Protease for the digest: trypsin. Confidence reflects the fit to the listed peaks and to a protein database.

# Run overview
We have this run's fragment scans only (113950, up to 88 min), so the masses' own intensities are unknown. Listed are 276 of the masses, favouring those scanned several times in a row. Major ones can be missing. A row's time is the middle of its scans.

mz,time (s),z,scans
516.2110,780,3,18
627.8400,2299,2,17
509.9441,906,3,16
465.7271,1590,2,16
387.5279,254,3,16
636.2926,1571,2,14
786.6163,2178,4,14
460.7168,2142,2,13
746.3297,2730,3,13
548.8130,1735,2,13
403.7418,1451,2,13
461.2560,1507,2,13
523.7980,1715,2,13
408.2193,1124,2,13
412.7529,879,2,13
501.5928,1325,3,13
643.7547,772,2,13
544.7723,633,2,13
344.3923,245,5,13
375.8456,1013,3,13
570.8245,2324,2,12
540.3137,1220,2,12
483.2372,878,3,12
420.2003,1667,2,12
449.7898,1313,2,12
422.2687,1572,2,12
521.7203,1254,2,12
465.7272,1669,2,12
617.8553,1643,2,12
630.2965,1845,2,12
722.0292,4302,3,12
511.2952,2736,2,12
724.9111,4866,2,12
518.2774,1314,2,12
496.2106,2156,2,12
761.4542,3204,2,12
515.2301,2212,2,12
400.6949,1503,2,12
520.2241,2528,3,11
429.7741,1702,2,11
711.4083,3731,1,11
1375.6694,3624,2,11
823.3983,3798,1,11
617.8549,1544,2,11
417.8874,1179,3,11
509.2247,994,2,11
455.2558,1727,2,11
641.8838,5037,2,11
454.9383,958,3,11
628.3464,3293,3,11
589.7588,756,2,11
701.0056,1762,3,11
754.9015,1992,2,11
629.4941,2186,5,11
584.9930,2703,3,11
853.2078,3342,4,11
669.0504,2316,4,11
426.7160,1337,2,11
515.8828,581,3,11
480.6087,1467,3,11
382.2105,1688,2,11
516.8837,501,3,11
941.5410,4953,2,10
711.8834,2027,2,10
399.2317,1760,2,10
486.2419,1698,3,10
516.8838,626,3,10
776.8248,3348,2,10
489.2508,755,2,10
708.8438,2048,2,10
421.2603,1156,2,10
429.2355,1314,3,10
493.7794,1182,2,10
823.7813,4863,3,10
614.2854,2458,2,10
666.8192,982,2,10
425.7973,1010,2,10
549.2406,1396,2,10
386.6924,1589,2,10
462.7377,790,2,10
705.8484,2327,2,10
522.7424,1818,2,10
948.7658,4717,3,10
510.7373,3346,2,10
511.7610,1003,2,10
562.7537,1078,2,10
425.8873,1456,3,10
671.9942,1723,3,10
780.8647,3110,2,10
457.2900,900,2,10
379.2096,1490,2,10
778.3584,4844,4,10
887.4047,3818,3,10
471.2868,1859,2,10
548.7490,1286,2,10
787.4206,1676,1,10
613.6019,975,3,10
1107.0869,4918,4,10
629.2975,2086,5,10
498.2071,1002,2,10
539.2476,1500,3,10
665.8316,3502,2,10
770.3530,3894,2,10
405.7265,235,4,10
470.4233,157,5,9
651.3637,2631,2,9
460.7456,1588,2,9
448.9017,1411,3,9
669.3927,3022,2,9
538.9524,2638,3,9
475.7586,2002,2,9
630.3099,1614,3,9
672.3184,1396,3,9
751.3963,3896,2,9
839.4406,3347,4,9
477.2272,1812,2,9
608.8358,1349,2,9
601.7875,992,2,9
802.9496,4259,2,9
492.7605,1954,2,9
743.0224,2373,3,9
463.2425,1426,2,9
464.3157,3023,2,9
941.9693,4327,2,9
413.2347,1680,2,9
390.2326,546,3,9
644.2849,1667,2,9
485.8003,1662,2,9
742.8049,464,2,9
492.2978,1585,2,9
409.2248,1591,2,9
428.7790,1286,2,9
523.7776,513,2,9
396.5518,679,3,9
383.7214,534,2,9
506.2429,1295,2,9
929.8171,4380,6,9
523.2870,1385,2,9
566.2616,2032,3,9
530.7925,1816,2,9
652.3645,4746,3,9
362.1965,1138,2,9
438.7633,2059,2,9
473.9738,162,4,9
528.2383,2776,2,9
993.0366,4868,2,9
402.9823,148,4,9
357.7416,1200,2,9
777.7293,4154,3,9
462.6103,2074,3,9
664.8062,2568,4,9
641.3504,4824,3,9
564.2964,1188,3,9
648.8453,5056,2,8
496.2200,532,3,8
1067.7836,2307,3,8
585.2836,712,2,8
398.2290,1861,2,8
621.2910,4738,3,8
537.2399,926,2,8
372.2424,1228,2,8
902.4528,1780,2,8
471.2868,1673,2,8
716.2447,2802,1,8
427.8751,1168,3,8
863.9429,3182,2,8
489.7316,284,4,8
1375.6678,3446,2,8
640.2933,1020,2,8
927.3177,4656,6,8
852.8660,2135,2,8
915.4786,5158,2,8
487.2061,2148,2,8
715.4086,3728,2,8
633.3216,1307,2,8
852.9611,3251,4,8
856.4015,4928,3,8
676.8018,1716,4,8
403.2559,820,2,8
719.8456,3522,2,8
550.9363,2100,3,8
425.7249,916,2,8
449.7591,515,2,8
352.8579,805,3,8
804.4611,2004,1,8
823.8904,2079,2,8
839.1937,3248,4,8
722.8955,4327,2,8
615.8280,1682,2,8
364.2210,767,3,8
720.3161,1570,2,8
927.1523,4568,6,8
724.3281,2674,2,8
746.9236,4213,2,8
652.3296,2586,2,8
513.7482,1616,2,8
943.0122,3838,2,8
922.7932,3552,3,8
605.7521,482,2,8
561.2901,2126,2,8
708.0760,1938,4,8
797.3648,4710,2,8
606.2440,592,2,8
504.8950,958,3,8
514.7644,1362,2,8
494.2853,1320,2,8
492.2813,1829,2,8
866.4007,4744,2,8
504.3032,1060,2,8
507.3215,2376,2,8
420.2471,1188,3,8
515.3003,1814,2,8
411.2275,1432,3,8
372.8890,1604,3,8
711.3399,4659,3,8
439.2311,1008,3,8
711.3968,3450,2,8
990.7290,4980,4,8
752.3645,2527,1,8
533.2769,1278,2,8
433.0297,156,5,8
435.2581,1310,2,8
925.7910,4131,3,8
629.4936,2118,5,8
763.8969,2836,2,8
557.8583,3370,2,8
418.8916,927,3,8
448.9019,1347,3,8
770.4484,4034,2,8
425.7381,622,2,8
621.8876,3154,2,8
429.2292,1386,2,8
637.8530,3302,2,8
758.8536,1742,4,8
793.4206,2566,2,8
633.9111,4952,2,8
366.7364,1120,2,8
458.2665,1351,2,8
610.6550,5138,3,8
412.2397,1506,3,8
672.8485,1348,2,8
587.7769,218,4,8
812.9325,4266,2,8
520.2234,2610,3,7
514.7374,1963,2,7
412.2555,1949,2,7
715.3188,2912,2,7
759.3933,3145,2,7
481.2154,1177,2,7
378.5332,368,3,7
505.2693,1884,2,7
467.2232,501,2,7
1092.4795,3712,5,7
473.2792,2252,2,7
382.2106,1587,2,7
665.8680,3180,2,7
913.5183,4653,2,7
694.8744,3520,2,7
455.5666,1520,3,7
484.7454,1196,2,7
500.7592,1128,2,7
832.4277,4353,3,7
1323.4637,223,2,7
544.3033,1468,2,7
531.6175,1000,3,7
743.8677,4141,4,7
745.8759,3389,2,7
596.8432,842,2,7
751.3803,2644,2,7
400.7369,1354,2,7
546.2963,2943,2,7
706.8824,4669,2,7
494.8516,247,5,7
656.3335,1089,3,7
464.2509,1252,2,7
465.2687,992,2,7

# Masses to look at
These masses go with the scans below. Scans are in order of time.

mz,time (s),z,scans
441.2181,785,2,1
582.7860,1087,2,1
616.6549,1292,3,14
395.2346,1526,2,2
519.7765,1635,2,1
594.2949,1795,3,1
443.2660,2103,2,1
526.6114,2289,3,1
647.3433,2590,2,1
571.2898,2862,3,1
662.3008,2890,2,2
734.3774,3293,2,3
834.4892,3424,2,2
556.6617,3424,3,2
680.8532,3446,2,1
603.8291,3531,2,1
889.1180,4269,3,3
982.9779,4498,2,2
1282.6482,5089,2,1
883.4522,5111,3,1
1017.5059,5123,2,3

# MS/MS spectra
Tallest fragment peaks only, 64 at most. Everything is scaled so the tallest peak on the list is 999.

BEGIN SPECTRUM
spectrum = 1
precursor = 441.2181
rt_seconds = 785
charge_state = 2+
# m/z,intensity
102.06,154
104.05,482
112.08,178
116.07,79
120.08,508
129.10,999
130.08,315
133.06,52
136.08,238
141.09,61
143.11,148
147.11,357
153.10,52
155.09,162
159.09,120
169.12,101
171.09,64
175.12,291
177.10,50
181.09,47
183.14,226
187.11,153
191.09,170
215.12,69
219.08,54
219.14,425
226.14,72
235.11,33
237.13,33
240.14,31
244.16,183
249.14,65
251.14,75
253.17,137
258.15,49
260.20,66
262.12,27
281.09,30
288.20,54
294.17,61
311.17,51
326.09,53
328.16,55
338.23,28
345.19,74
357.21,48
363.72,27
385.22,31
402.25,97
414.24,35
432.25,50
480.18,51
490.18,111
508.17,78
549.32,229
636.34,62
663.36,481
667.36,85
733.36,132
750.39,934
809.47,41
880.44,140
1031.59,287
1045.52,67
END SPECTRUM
Identified fragments: 175.12 y_1, 288.20 y_2, 402.25 y_3, 549.32 y_4, 663.36 y_5, 750.39 y_6, 219.08 b_2, 385.22 y_3-17, 733.36 y_6-17, 191.09 a_2, 104.05 immonium M, 120.08 immonium F
Best match: MSNFNIR [0.99]

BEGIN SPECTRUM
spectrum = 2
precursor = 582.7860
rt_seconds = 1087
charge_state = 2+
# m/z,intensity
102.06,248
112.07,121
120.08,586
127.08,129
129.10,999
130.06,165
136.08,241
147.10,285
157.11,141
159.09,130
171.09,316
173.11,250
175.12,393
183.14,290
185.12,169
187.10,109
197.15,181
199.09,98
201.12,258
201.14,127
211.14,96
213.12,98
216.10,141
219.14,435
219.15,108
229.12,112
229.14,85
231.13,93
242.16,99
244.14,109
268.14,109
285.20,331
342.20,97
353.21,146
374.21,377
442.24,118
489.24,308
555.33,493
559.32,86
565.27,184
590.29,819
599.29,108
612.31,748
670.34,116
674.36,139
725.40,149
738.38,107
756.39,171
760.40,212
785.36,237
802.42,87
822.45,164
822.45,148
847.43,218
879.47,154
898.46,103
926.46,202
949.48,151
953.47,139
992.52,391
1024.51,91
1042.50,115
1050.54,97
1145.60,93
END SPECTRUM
Identified fragments: 175.12 y_1, 559.32 y_5, 674.36 y_6, 802.42 y_7, 949.48 y_8, 216.10 b_2, 102.06 immonium E, 120.08 immonium F
Best match: TNFQDLEAAR [0.75]; anything else [0.25]

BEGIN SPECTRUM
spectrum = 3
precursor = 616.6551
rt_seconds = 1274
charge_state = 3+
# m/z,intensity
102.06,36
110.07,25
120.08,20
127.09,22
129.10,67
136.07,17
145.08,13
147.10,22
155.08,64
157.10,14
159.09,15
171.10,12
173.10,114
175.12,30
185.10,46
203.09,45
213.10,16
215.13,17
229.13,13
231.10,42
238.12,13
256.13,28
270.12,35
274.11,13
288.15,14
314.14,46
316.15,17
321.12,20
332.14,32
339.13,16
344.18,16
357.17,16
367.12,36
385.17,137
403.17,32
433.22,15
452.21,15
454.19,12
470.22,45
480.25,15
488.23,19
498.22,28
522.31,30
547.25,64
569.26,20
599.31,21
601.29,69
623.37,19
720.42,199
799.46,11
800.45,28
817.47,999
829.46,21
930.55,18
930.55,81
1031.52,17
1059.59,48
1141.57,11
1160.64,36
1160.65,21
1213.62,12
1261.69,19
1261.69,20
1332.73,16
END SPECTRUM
Identified fragments: 522.31 y_4, 623.37 y_5, 720.42 y_6, 817.47 y_7, 930.55 y_8, 1059.59 y_9, 1160.64 y_10, 1261.69 y_11, 1332.73 y_12, 799.46 y_7-18, 800.45 y_7-17, 498.22 b_5-18, 569.26 b_6-18, 102.06 a_1, 231.10 internal TE, 314.14 internal TTE-18, 332.14 internal TTE, 344.18 internal TEL, 433.22 internal PPTH, 110.07 immonium H
Best match: EASDIATTELPPTHPIR [0.99]

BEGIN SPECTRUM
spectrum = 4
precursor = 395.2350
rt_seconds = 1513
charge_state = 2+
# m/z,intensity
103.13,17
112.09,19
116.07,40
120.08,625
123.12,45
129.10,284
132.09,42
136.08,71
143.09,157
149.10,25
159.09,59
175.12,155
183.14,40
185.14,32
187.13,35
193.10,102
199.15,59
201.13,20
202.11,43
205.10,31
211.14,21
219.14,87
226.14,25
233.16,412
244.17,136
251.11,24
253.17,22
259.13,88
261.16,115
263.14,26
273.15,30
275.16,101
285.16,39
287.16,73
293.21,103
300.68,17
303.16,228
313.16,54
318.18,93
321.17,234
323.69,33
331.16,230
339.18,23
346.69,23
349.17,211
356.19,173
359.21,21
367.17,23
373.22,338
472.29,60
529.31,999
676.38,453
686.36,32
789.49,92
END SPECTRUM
Identified fragments: 175.12 y_1, 373.22 y_3, 472.29 y_4, 529.31 y_5, 676.38 y_6, 261.16 b_2, 318.18 b_3, 356.19 y_3-17, 233.16 a_2, 205.10 internal FG, 112.09 immonium R-17, 120.08 immonium F
Best match: LFGVPTR [0.98]

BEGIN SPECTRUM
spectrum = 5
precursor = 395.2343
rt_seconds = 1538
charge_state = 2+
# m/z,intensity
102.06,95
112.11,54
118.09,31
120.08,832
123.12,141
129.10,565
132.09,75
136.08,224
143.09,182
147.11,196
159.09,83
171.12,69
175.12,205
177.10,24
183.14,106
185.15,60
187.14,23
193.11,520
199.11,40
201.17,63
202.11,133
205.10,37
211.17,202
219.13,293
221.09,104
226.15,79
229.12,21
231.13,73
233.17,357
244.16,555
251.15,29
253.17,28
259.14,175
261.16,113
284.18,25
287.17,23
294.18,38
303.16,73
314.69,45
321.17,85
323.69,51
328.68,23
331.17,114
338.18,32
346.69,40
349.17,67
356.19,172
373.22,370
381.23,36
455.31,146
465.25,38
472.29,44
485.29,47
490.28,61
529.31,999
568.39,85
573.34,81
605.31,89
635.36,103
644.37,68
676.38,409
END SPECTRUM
The same precursor as scan 4 and at about the same time. Recurring here: scan 4's b_2, y_1, y_3, y_4, y_5 and y_6.
Identified fragments: 175.12 y_1, 373.22 y_3, 472.29 y_4, 529.31 y_5, 676.38 y_6, 261.16 b_2, 259.14 y_2-17, 356.19 y_3-17, 233.17 a_2, 177.10 internal FG-28, 199.11 internal PT, 205.10 internal FG, 120.08 immonium F
Best match: LFGVPTR [0.98]

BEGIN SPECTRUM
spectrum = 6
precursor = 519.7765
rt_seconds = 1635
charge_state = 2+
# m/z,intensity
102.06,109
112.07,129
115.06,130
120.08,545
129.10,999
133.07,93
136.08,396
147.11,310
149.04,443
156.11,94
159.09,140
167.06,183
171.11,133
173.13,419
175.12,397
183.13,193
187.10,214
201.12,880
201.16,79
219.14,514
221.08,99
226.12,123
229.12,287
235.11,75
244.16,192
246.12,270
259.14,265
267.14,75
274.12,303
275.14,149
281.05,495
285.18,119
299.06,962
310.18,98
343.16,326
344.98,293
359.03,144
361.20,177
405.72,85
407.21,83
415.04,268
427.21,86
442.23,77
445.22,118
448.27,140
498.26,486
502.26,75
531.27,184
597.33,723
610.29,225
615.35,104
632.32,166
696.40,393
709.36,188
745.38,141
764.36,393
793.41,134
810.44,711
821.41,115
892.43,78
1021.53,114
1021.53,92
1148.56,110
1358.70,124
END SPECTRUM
Identified fragments: 361.20 y_2, 498.26 y_3, 597.33 y_4, 696.40 y_5, 810.44 y_6, 405.72 y_6(2+), 229.12 b_2, 343.16 b_3, 442.23 b_4, 793.41 y_6-17, 201.12 a_2, 159.09 immonium W
Best match: DLNVVHWR [0.99]

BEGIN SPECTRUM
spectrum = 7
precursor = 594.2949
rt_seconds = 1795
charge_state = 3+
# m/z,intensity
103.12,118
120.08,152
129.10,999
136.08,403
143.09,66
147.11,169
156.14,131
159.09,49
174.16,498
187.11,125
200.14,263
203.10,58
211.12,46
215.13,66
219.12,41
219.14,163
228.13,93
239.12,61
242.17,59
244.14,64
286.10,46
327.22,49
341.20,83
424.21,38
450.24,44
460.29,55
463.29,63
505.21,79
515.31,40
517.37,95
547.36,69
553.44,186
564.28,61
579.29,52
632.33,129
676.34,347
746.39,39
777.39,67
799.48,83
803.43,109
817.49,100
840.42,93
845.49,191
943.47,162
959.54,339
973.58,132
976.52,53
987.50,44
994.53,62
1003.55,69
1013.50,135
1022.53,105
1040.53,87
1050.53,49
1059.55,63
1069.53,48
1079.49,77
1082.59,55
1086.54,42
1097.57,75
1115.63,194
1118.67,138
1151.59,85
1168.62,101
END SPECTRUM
Identified fragments: 450.24 y_3, 579.29 y_4, 676.34 y_5, 777.39 y_6, 239.12 b_2, 564.28 b_5, 840.42 b_7, 1086.54 b_9-18, 211.12 a_2, 120.08 immonium F, 136.08 immonium Y
Best match: THPVEIYYTPEFQR isolated at M+1 [0.90]

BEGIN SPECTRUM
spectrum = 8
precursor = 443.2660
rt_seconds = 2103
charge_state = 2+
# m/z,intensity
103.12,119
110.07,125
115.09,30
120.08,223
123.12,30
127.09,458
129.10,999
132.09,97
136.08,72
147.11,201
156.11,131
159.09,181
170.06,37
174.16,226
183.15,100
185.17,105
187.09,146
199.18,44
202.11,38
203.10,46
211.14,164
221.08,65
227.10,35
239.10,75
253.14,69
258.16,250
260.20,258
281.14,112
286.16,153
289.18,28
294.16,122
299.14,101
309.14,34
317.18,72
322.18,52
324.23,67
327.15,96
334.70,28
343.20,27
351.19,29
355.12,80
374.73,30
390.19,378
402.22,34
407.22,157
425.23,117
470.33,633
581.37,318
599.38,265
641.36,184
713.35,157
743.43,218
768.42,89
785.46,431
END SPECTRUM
Identified fragments: 147.11 y_1, 260.20 y_2, 470.33 y_4, 599.38 y_5, 785.46 y_6, 286.16 b_2, 129.10 y_1-18, 581.37 y_5-18, 258.16 a_2, 324.23 internal PII, 159.09 immonium W
Best match: VWEPIIK isolated at M+1 [0.99]

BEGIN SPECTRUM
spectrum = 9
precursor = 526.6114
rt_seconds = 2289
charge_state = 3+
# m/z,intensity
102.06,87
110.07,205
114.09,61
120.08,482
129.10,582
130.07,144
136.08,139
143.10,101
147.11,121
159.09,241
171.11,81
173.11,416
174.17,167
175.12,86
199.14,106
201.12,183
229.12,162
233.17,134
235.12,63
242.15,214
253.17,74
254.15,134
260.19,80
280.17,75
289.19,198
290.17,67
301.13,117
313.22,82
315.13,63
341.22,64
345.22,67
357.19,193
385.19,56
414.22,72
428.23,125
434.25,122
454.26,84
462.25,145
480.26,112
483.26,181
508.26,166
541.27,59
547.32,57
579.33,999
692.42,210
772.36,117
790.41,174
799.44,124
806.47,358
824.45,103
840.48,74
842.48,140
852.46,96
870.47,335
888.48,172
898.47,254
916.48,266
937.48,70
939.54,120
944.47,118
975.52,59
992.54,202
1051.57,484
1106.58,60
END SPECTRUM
Identified fragments: 175.12 y_1, 345.22 y_3, 579.33 y_5, 290.17 y_5(2+), 692.42 y_6, 806.47 y_7, 992.54 y_8, 1106.58 y_9, 772.36 b_7, 975.52 y_8-17, 254.15 b_3-18, 315.13 internal EAN, 414.22 internal WNL, 102.06 immonium E, 110.07 immonium H, 159.09 immonium W
Best match: ATVEANWNLPHLGR [0.99]

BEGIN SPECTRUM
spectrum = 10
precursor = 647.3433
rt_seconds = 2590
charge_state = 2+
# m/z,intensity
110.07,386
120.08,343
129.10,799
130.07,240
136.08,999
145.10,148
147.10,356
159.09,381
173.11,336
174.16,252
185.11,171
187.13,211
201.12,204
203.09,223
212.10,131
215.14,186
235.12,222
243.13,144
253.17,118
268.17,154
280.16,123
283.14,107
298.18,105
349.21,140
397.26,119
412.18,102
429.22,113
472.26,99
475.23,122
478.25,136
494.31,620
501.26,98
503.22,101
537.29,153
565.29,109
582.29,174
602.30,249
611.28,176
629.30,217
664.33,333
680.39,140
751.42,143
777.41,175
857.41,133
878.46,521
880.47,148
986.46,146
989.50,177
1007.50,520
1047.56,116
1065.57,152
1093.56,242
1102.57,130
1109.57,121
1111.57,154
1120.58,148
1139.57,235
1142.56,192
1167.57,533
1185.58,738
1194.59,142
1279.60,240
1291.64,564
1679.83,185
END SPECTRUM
Identified fragments: 349.21 y_3, 478.25 y_4, 664.33 y_5, 777.41 y_6, 878.46 y_7, 1007.50 y_8, 1120.58 y_9, 989.50 y_8-18, 1102.57 y_9-18, 268.17 b_3-18, 145.10 a_2, 159.09 immonium W
Best match: ATIETLWETTK isolated at M+1 [0.99]

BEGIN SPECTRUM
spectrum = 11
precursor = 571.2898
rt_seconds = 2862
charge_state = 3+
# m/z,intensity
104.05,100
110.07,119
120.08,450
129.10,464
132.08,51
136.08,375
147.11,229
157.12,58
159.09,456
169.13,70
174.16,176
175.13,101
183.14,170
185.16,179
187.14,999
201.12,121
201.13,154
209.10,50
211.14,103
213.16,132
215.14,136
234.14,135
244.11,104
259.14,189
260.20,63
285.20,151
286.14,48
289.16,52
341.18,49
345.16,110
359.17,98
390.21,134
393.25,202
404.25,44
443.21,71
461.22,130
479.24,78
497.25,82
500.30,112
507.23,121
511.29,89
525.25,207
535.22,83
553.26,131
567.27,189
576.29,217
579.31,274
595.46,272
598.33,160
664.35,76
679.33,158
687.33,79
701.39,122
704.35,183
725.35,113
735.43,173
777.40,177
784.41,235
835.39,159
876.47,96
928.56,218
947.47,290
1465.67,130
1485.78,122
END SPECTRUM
Identified fragments: 289.16 y_3, 390.21 y_4, 576.29 y_5, 704.35 y_6, 835.39 y_7, 209.10 b_2, 567.27 b_5, 777.40 b_7, 876.47 b_8, 345.16 internal WTG, 359.17 internal PNF, 104.05 immonium M, 110.07 immonium H, 120.08 immonium F, 159.09 immonium W
Best match: AHPNFPIVMQWTGGR isolated at M+1 [0.99]

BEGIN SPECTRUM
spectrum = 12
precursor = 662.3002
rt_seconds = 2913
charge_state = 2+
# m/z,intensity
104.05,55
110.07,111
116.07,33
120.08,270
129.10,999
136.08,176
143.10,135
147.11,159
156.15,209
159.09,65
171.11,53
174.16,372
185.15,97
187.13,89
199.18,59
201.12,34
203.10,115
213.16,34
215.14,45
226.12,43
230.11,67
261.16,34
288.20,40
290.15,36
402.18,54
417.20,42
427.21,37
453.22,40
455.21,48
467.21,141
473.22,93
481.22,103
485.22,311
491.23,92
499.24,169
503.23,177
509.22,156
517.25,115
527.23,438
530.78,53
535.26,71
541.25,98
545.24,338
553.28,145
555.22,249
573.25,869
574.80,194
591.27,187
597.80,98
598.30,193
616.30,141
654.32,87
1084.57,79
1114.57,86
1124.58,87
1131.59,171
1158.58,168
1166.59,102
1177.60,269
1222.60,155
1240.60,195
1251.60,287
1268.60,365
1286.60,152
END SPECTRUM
Identified fragments: no ion series assigned
Best match: no confident match

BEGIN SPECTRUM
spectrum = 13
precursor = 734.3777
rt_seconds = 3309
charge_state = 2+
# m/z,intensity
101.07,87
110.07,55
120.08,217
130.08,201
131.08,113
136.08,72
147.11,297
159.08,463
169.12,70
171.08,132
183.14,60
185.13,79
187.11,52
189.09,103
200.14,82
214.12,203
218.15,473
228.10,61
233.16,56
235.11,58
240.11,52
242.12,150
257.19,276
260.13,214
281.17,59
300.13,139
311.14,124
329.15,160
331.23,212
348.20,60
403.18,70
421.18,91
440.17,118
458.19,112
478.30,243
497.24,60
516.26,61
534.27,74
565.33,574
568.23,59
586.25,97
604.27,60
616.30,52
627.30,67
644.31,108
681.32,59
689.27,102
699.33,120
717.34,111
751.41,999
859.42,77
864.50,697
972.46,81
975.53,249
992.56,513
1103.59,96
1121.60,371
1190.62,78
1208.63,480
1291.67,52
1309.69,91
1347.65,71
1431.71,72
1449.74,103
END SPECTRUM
Identified fragments: 147.11 y_1, 218.15 y_2, 331.23 y_3, 478.30 y_4, 565.33 y_5, 751.41 y_6, 864.50 y_7, 992.56 y_8, 1121.60 y_9, 1208.63 y_10, 1309.69 y_11, 159.08 b_2, 717.34 b_7, 975.53 y_8-17, 1103.59 y_9-18, 1190.62 y_10-18, 1291.67 y_11-18, 329.15 b_4-18, 458.19 b_5-18, 586.25 b_6-18, 699.33 b_7-18, 131.08 a_2, 171.08 internal TS-18, 185.13 internal IA, 189.09 internal TS, 235.11 internal SF, 403.18 internal WSF-18, 421.18 internal WSF, 534.27 internal LWSF, 101.07 immonium Q, 120.08 immonium F
Best match: TGTSEQLWSFIAK [0.99]

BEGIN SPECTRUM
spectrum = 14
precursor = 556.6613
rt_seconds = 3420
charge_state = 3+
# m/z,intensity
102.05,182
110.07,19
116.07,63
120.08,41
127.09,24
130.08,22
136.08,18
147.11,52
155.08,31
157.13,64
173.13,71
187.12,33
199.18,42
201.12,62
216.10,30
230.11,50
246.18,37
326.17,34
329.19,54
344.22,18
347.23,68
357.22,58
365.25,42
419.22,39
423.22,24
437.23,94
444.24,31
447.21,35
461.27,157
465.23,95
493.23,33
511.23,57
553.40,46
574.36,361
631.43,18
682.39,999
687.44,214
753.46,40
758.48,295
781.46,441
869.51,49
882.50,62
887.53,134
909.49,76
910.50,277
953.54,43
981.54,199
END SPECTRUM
Identified fragments: 147.11 y_1, 246.18 y_2, 347.23 y_3, 461.27 y_4, 574.36 y_5, 687.44 y_6, 344.22 y_6(2+), 758.48 y_7, 887.53 y_8, 357.22 b_3, 682.39 b_6, 781.46 b_7, 910.50 b_8, 981.54 b_9, 444.24 y_4-17, 869.51 y_8-18, 173.13 a_2, 753.46 a_7, 882.50 a_8, 953.54 a_9, 216.10 internal NT, 326.17 internal PLD, 102.05 immonium E
Best match: SIRPLDVEAIINTVK [0.99]

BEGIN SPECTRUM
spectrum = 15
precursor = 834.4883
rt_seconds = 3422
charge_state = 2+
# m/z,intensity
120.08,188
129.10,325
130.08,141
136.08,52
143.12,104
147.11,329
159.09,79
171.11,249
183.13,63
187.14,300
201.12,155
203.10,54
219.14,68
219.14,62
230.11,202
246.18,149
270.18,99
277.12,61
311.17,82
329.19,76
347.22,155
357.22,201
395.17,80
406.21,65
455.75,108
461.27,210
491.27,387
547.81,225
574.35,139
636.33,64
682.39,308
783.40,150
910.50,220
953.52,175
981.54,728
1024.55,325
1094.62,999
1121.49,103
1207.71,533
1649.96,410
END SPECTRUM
The same neutral mass as scan 14, at another charge and at about the same time. Recurring here: scan 14's b_6, b_8, b_9, y_1, y_2, y_3, y_4 and y_5.
Identified fragments: 147.11 y_1, 246.18 y_2, 347.22 y_3, 461.27 y_4, 574.35 y_5, 357.22 b_3, 682.39 b_6, 910.50 b_8, 455.75 b_8(2+), 981.54 b_9, 491.27 b_9(2+), 1094.62 b_10, 547.81 b_10(2+), 1207.71 b_11
Best match: SIRPLDVEAIINTVK [0.99]

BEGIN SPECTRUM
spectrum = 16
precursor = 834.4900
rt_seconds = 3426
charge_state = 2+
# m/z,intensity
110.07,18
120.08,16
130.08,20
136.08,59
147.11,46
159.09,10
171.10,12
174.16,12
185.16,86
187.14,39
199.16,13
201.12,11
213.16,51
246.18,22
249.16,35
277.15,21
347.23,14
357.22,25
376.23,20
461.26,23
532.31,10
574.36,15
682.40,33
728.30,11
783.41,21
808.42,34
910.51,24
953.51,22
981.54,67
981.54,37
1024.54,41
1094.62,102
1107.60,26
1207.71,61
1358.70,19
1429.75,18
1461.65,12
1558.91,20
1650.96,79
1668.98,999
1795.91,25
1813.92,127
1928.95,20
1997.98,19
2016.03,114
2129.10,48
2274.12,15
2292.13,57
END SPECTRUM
The same neutral mass as scan 14, at another charge and at about the same time. The peaks in common include that scan's b_6, b_8, b_9, y_1, y_2, y_3, y_4 and y_5.
Identified fragments: 147.11 y_1, 246.18 y_2, 347.23 y_3, 461.26 y_4, 574.36 y_5, 201.12 b_2, 357.22 b_3, 682.40 b_6, 910.51 b_8, 981.54 b_9, 1094.62 b_10, 1207.71 b_11
Best match: SIRPLDVEAIINTVK [0.99]

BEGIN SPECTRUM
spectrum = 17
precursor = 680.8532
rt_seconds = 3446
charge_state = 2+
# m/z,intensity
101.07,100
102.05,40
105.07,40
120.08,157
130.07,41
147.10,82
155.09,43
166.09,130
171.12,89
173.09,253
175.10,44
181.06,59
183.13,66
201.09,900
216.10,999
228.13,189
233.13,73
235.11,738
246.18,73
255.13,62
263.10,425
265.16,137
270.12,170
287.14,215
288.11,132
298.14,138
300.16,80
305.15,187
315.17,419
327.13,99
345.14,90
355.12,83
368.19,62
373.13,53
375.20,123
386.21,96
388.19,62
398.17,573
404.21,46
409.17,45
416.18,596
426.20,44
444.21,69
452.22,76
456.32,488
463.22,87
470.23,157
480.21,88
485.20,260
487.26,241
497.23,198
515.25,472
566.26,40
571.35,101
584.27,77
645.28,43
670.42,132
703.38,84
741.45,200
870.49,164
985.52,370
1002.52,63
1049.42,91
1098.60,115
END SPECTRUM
Identified fragments: 246.18 y_2, 456.32 y_4, 571.35 y_5, 670.42 y_6, 741.45 y_7, 870.49 y_8, 985.52 y_9, 1098.60 y_10, 263.10 b_2, 235.11 a_2, 300.16 internal EAV, 120.08 immonium F
Best match: DFLDEAVDPIVK [0.99]

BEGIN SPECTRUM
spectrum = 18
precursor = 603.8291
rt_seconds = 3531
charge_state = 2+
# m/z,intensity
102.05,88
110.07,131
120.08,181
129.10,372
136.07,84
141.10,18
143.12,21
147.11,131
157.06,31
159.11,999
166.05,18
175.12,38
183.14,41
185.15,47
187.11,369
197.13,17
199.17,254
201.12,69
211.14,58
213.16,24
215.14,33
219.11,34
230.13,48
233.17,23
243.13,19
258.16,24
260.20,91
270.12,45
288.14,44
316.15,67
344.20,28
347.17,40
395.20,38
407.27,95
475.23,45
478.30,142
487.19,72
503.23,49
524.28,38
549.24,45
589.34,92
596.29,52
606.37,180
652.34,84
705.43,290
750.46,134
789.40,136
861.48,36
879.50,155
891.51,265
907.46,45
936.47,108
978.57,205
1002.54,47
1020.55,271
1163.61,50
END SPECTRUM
Identified fragments: 147.11 y_1, 260.20 y_2, 407.27 y_3, 478.30 y_4, 606.37 y_5, 705.43 y_6, 891.51 y_7, 1020.55 y_8, 187.11 b_2, 316.15 b_3, 129.10 y_1-18, 589.34 y_5-17, 1002.54 y_8-18, 159.11 a_2, 219.11 internal AF, 347.17 internal QAF, 120.08 immonium F
Best match: SVEWVQAFLK [0.99]

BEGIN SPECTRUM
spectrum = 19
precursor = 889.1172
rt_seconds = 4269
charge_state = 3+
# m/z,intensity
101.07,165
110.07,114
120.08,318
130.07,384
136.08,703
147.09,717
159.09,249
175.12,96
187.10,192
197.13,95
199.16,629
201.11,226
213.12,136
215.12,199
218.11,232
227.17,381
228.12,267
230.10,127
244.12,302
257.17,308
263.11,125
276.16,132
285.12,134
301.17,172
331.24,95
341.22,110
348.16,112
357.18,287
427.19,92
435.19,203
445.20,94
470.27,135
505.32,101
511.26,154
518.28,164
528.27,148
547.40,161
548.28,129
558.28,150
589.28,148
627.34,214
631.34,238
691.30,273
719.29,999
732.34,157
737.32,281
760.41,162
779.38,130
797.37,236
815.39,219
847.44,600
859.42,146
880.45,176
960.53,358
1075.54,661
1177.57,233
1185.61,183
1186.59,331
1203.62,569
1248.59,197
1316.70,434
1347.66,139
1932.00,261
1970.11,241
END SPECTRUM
Identified fragments: 276.16 y_2, 518.28 y_4, 760.41 y_6, 847.44 y_7, 960.53 y_8, 1075.54 y_9, 1203.62 y_10, 1316.70 y_11, 1177.57 b_11, 1248.59 b_12, 1347.66 b_13, 130.07 y_2-17(2+), 1185.61 y_10-18, 1186.59 y_10-17, 341.22 internal VIQ, 445.20 internal DLSE, 470.27 internal IQDL, 101.07 immonium Q
Best match: ILSTLSNADM[Oxidation]DAVIQDLSEIEIEK isolated at M+2 [0.90]

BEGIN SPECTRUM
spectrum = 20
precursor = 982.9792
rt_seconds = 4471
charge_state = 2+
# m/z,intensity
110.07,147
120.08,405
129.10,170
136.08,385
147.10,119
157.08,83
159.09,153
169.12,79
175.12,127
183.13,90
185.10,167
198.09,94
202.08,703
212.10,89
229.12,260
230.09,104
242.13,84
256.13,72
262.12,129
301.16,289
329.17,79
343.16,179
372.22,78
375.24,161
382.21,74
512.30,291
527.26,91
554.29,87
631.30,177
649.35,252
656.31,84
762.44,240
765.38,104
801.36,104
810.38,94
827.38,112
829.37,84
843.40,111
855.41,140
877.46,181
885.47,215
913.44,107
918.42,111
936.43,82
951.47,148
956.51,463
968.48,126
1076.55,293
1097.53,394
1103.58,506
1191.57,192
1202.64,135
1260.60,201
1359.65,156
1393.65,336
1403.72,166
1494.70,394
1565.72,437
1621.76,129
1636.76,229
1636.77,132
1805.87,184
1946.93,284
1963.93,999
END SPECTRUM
Identified fragments: 175.12 y_1, 375.24 y_3, 512.30 y_4, 649.35 y_5, 762.44 y_6, 877.46 y_7, 1076.55 y_9, 1191.57 y_10, 1393.65 y_12, 1494.70 y_13, 1565.72 y_14, 1636.77 y_15, 810.38 y_15-17(2+), 198.09 b_3-18, 382.21 b_5-18, 554.29 b_7-18, 110.07 immonium H
Best match: GTGLAATSDDAQDIHHSIR [0.99]

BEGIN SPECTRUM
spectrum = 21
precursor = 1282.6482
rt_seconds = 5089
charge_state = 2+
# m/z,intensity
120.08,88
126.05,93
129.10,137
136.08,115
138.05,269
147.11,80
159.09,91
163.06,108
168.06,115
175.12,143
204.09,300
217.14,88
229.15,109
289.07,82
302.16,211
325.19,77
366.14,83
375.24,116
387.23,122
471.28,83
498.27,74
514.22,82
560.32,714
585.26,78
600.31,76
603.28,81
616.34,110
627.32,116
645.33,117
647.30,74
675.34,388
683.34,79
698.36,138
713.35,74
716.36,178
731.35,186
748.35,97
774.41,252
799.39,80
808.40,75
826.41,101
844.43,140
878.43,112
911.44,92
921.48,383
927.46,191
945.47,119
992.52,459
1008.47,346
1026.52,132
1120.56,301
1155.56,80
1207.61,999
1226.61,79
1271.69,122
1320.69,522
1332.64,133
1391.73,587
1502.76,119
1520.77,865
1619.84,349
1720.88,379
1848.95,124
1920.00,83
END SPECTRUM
Identified fragments: 175.12 y_1, 375.24 y_3, 560.32 y_5, 675.34 y_6, 774.41 y_7, 921.48 y_8, 992.52 y_9, 1120.56 y_10, 1207.61 y_11, 1320.69 y_12, 1391.73 y_13, 1520.77 y_14, 1619.84 y_15, 1720.88 y_16, 1848.95 y_17, 1920.00 y_18, 302.16 b_3, 645.33 b_6, 716.36 b_7, 844.43 b_8, 945.47 b_9, 1502.76 y_14-18, 498.27 b_5-18, 627.32 b_6-18, 698.36 b_7-18, 826.41 b_8-18, 927.46 b_9-18, 1026.52 b_10-18, 1155.56 b_11-18, 1226.61 b_12-18, 217.14 a_2, 120.08 immonium F
Best match: MLGLTEAQTVEALSQAFVDGQSLR [0.90]

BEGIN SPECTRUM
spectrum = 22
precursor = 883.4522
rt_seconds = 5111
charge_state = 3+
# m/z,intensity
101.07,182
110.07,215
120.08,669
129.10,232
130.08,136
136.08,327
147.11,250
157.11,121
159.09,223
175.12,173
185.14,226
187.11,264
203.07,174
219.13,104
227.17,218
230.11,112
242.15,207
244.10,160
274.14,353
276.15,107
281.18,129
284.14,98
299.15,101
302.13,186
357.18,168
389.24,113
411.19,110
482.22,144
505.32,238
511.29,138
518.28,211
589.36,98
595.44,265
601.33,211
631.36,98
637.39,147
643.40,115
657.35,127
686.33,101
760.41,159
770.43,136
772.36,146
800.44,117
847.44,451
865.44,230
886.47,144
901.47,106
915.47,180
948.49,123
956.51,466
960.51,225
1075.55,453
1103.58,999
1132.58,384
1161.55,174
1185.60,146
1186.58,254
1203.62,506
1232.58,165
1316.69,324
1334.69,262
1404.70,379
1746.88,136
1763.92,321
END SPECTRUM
Identified fragments: 276.15 y_2, 389.24 y_3, 518.28 y_4, 631.36 y_5, 760.41 y_6, 847.44 y_7, 960.51 y_8, 1075.55 y_9, 1203.62 y_10, 1316.69 y_11, 800.44 b_8, 915.47 b_9, 1161.55 b_11, 1232.58 b_12, 129.10 y_1-18, 1185.60 y_10-18, 1186.58 y_10-17, 357.18 internal IQD, 101.07 immonium Q
Best match: ILSTLSNADMDAVIQDLSEIEIEK isolated at M+1 [0.99]

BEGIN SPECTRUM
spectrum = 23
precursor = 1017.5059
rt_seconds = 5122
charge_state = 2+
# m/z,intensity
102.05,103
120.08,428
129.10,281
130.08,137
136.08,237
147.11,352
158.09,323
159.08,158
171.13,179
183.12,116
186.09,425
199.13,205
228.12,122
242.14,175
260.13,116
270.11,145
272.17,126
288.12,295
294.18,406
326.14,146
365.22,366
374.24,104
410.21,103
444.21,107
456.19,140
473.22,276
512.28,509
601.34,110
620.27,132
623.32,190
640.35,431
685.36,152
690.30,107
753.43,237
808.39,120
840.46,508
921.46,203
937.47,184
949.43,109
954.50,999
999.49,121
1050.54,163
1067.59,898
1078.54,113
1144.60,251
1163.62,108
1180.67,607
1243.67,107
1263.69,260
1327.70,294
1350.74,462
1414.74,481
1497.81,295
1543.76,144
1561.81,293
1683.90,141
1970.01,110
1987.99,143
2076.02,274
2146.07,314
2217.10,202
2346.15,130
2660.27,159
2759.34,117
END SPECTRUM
Identified fragments: 147.11 y_1, 294.18 y_2, 365.22 y_3, 512.28 y_4, 640.35 y_5, 753.43 y_6, 840.46 y_7, 954.50 y_8, 1067.59 y_9, 1180.67 y_10, 1327.70 y_11, 1414.74 y_12, 1561.81 y_13, 186.09 b_2, 620.27 b_6, 623.32 y_5-17, 937.47 y_8-17, 1350.74 y_12-64, 1497.81 y_13-64, 270.11 b_3-17, 326.14 b_4-18, 158.09 a_2, 159.08 internal TG, 288.12 internal TGE, 120.08 immonium F
Best match: NATGEFSM[Oxidation]LLNSLQFAFK [0.99]

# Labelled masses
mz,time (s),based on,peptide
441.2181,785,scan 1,MSNFNIR
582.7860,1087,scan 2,TNFQDLEAAR (uncertain)
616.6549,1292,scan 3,EASDIATTELPPTHPIR
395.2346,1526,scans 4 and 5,LFGVPTR
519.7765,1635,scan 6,DLNVVHWR
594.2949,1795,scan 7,THPVEIYYTPEFQR isolated at M+1
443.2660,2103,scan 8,VWEPIIK isolated at M+1
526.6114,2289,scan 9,ATVEANWNLPHLGR
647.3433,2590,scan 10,ATIETLWETTK isolated at M+1
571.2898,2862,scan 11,AHPNFPIVMQWTGGR isolated at M+1
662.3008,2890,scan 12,unlabelled
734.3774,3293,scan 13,TGTSEQLWSFIAK
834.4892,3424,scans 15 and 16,SIRPLDVEAIINTVK
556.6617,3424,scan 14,SIRPLDVEAIINTVK
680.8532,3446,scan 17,DFLDEAVDPIVK
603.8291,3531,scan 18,SVEWVQAFLK
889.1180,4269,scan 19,ILSTLSNADM[Oxidation]DAVIQDLSEIEIEK isolated at M+2
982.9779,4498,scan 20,GTGLAATSDDAQDIHHSIR
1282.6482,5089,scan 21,MLGLTEAQTVEALSQAFVDGQSLR
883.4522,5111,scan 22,ILSTLSNADMDAVIQDLSEIEIEK isolated at M+1
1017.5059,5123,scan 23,NATGEFSM[Oxidation]LLNSLQFAFK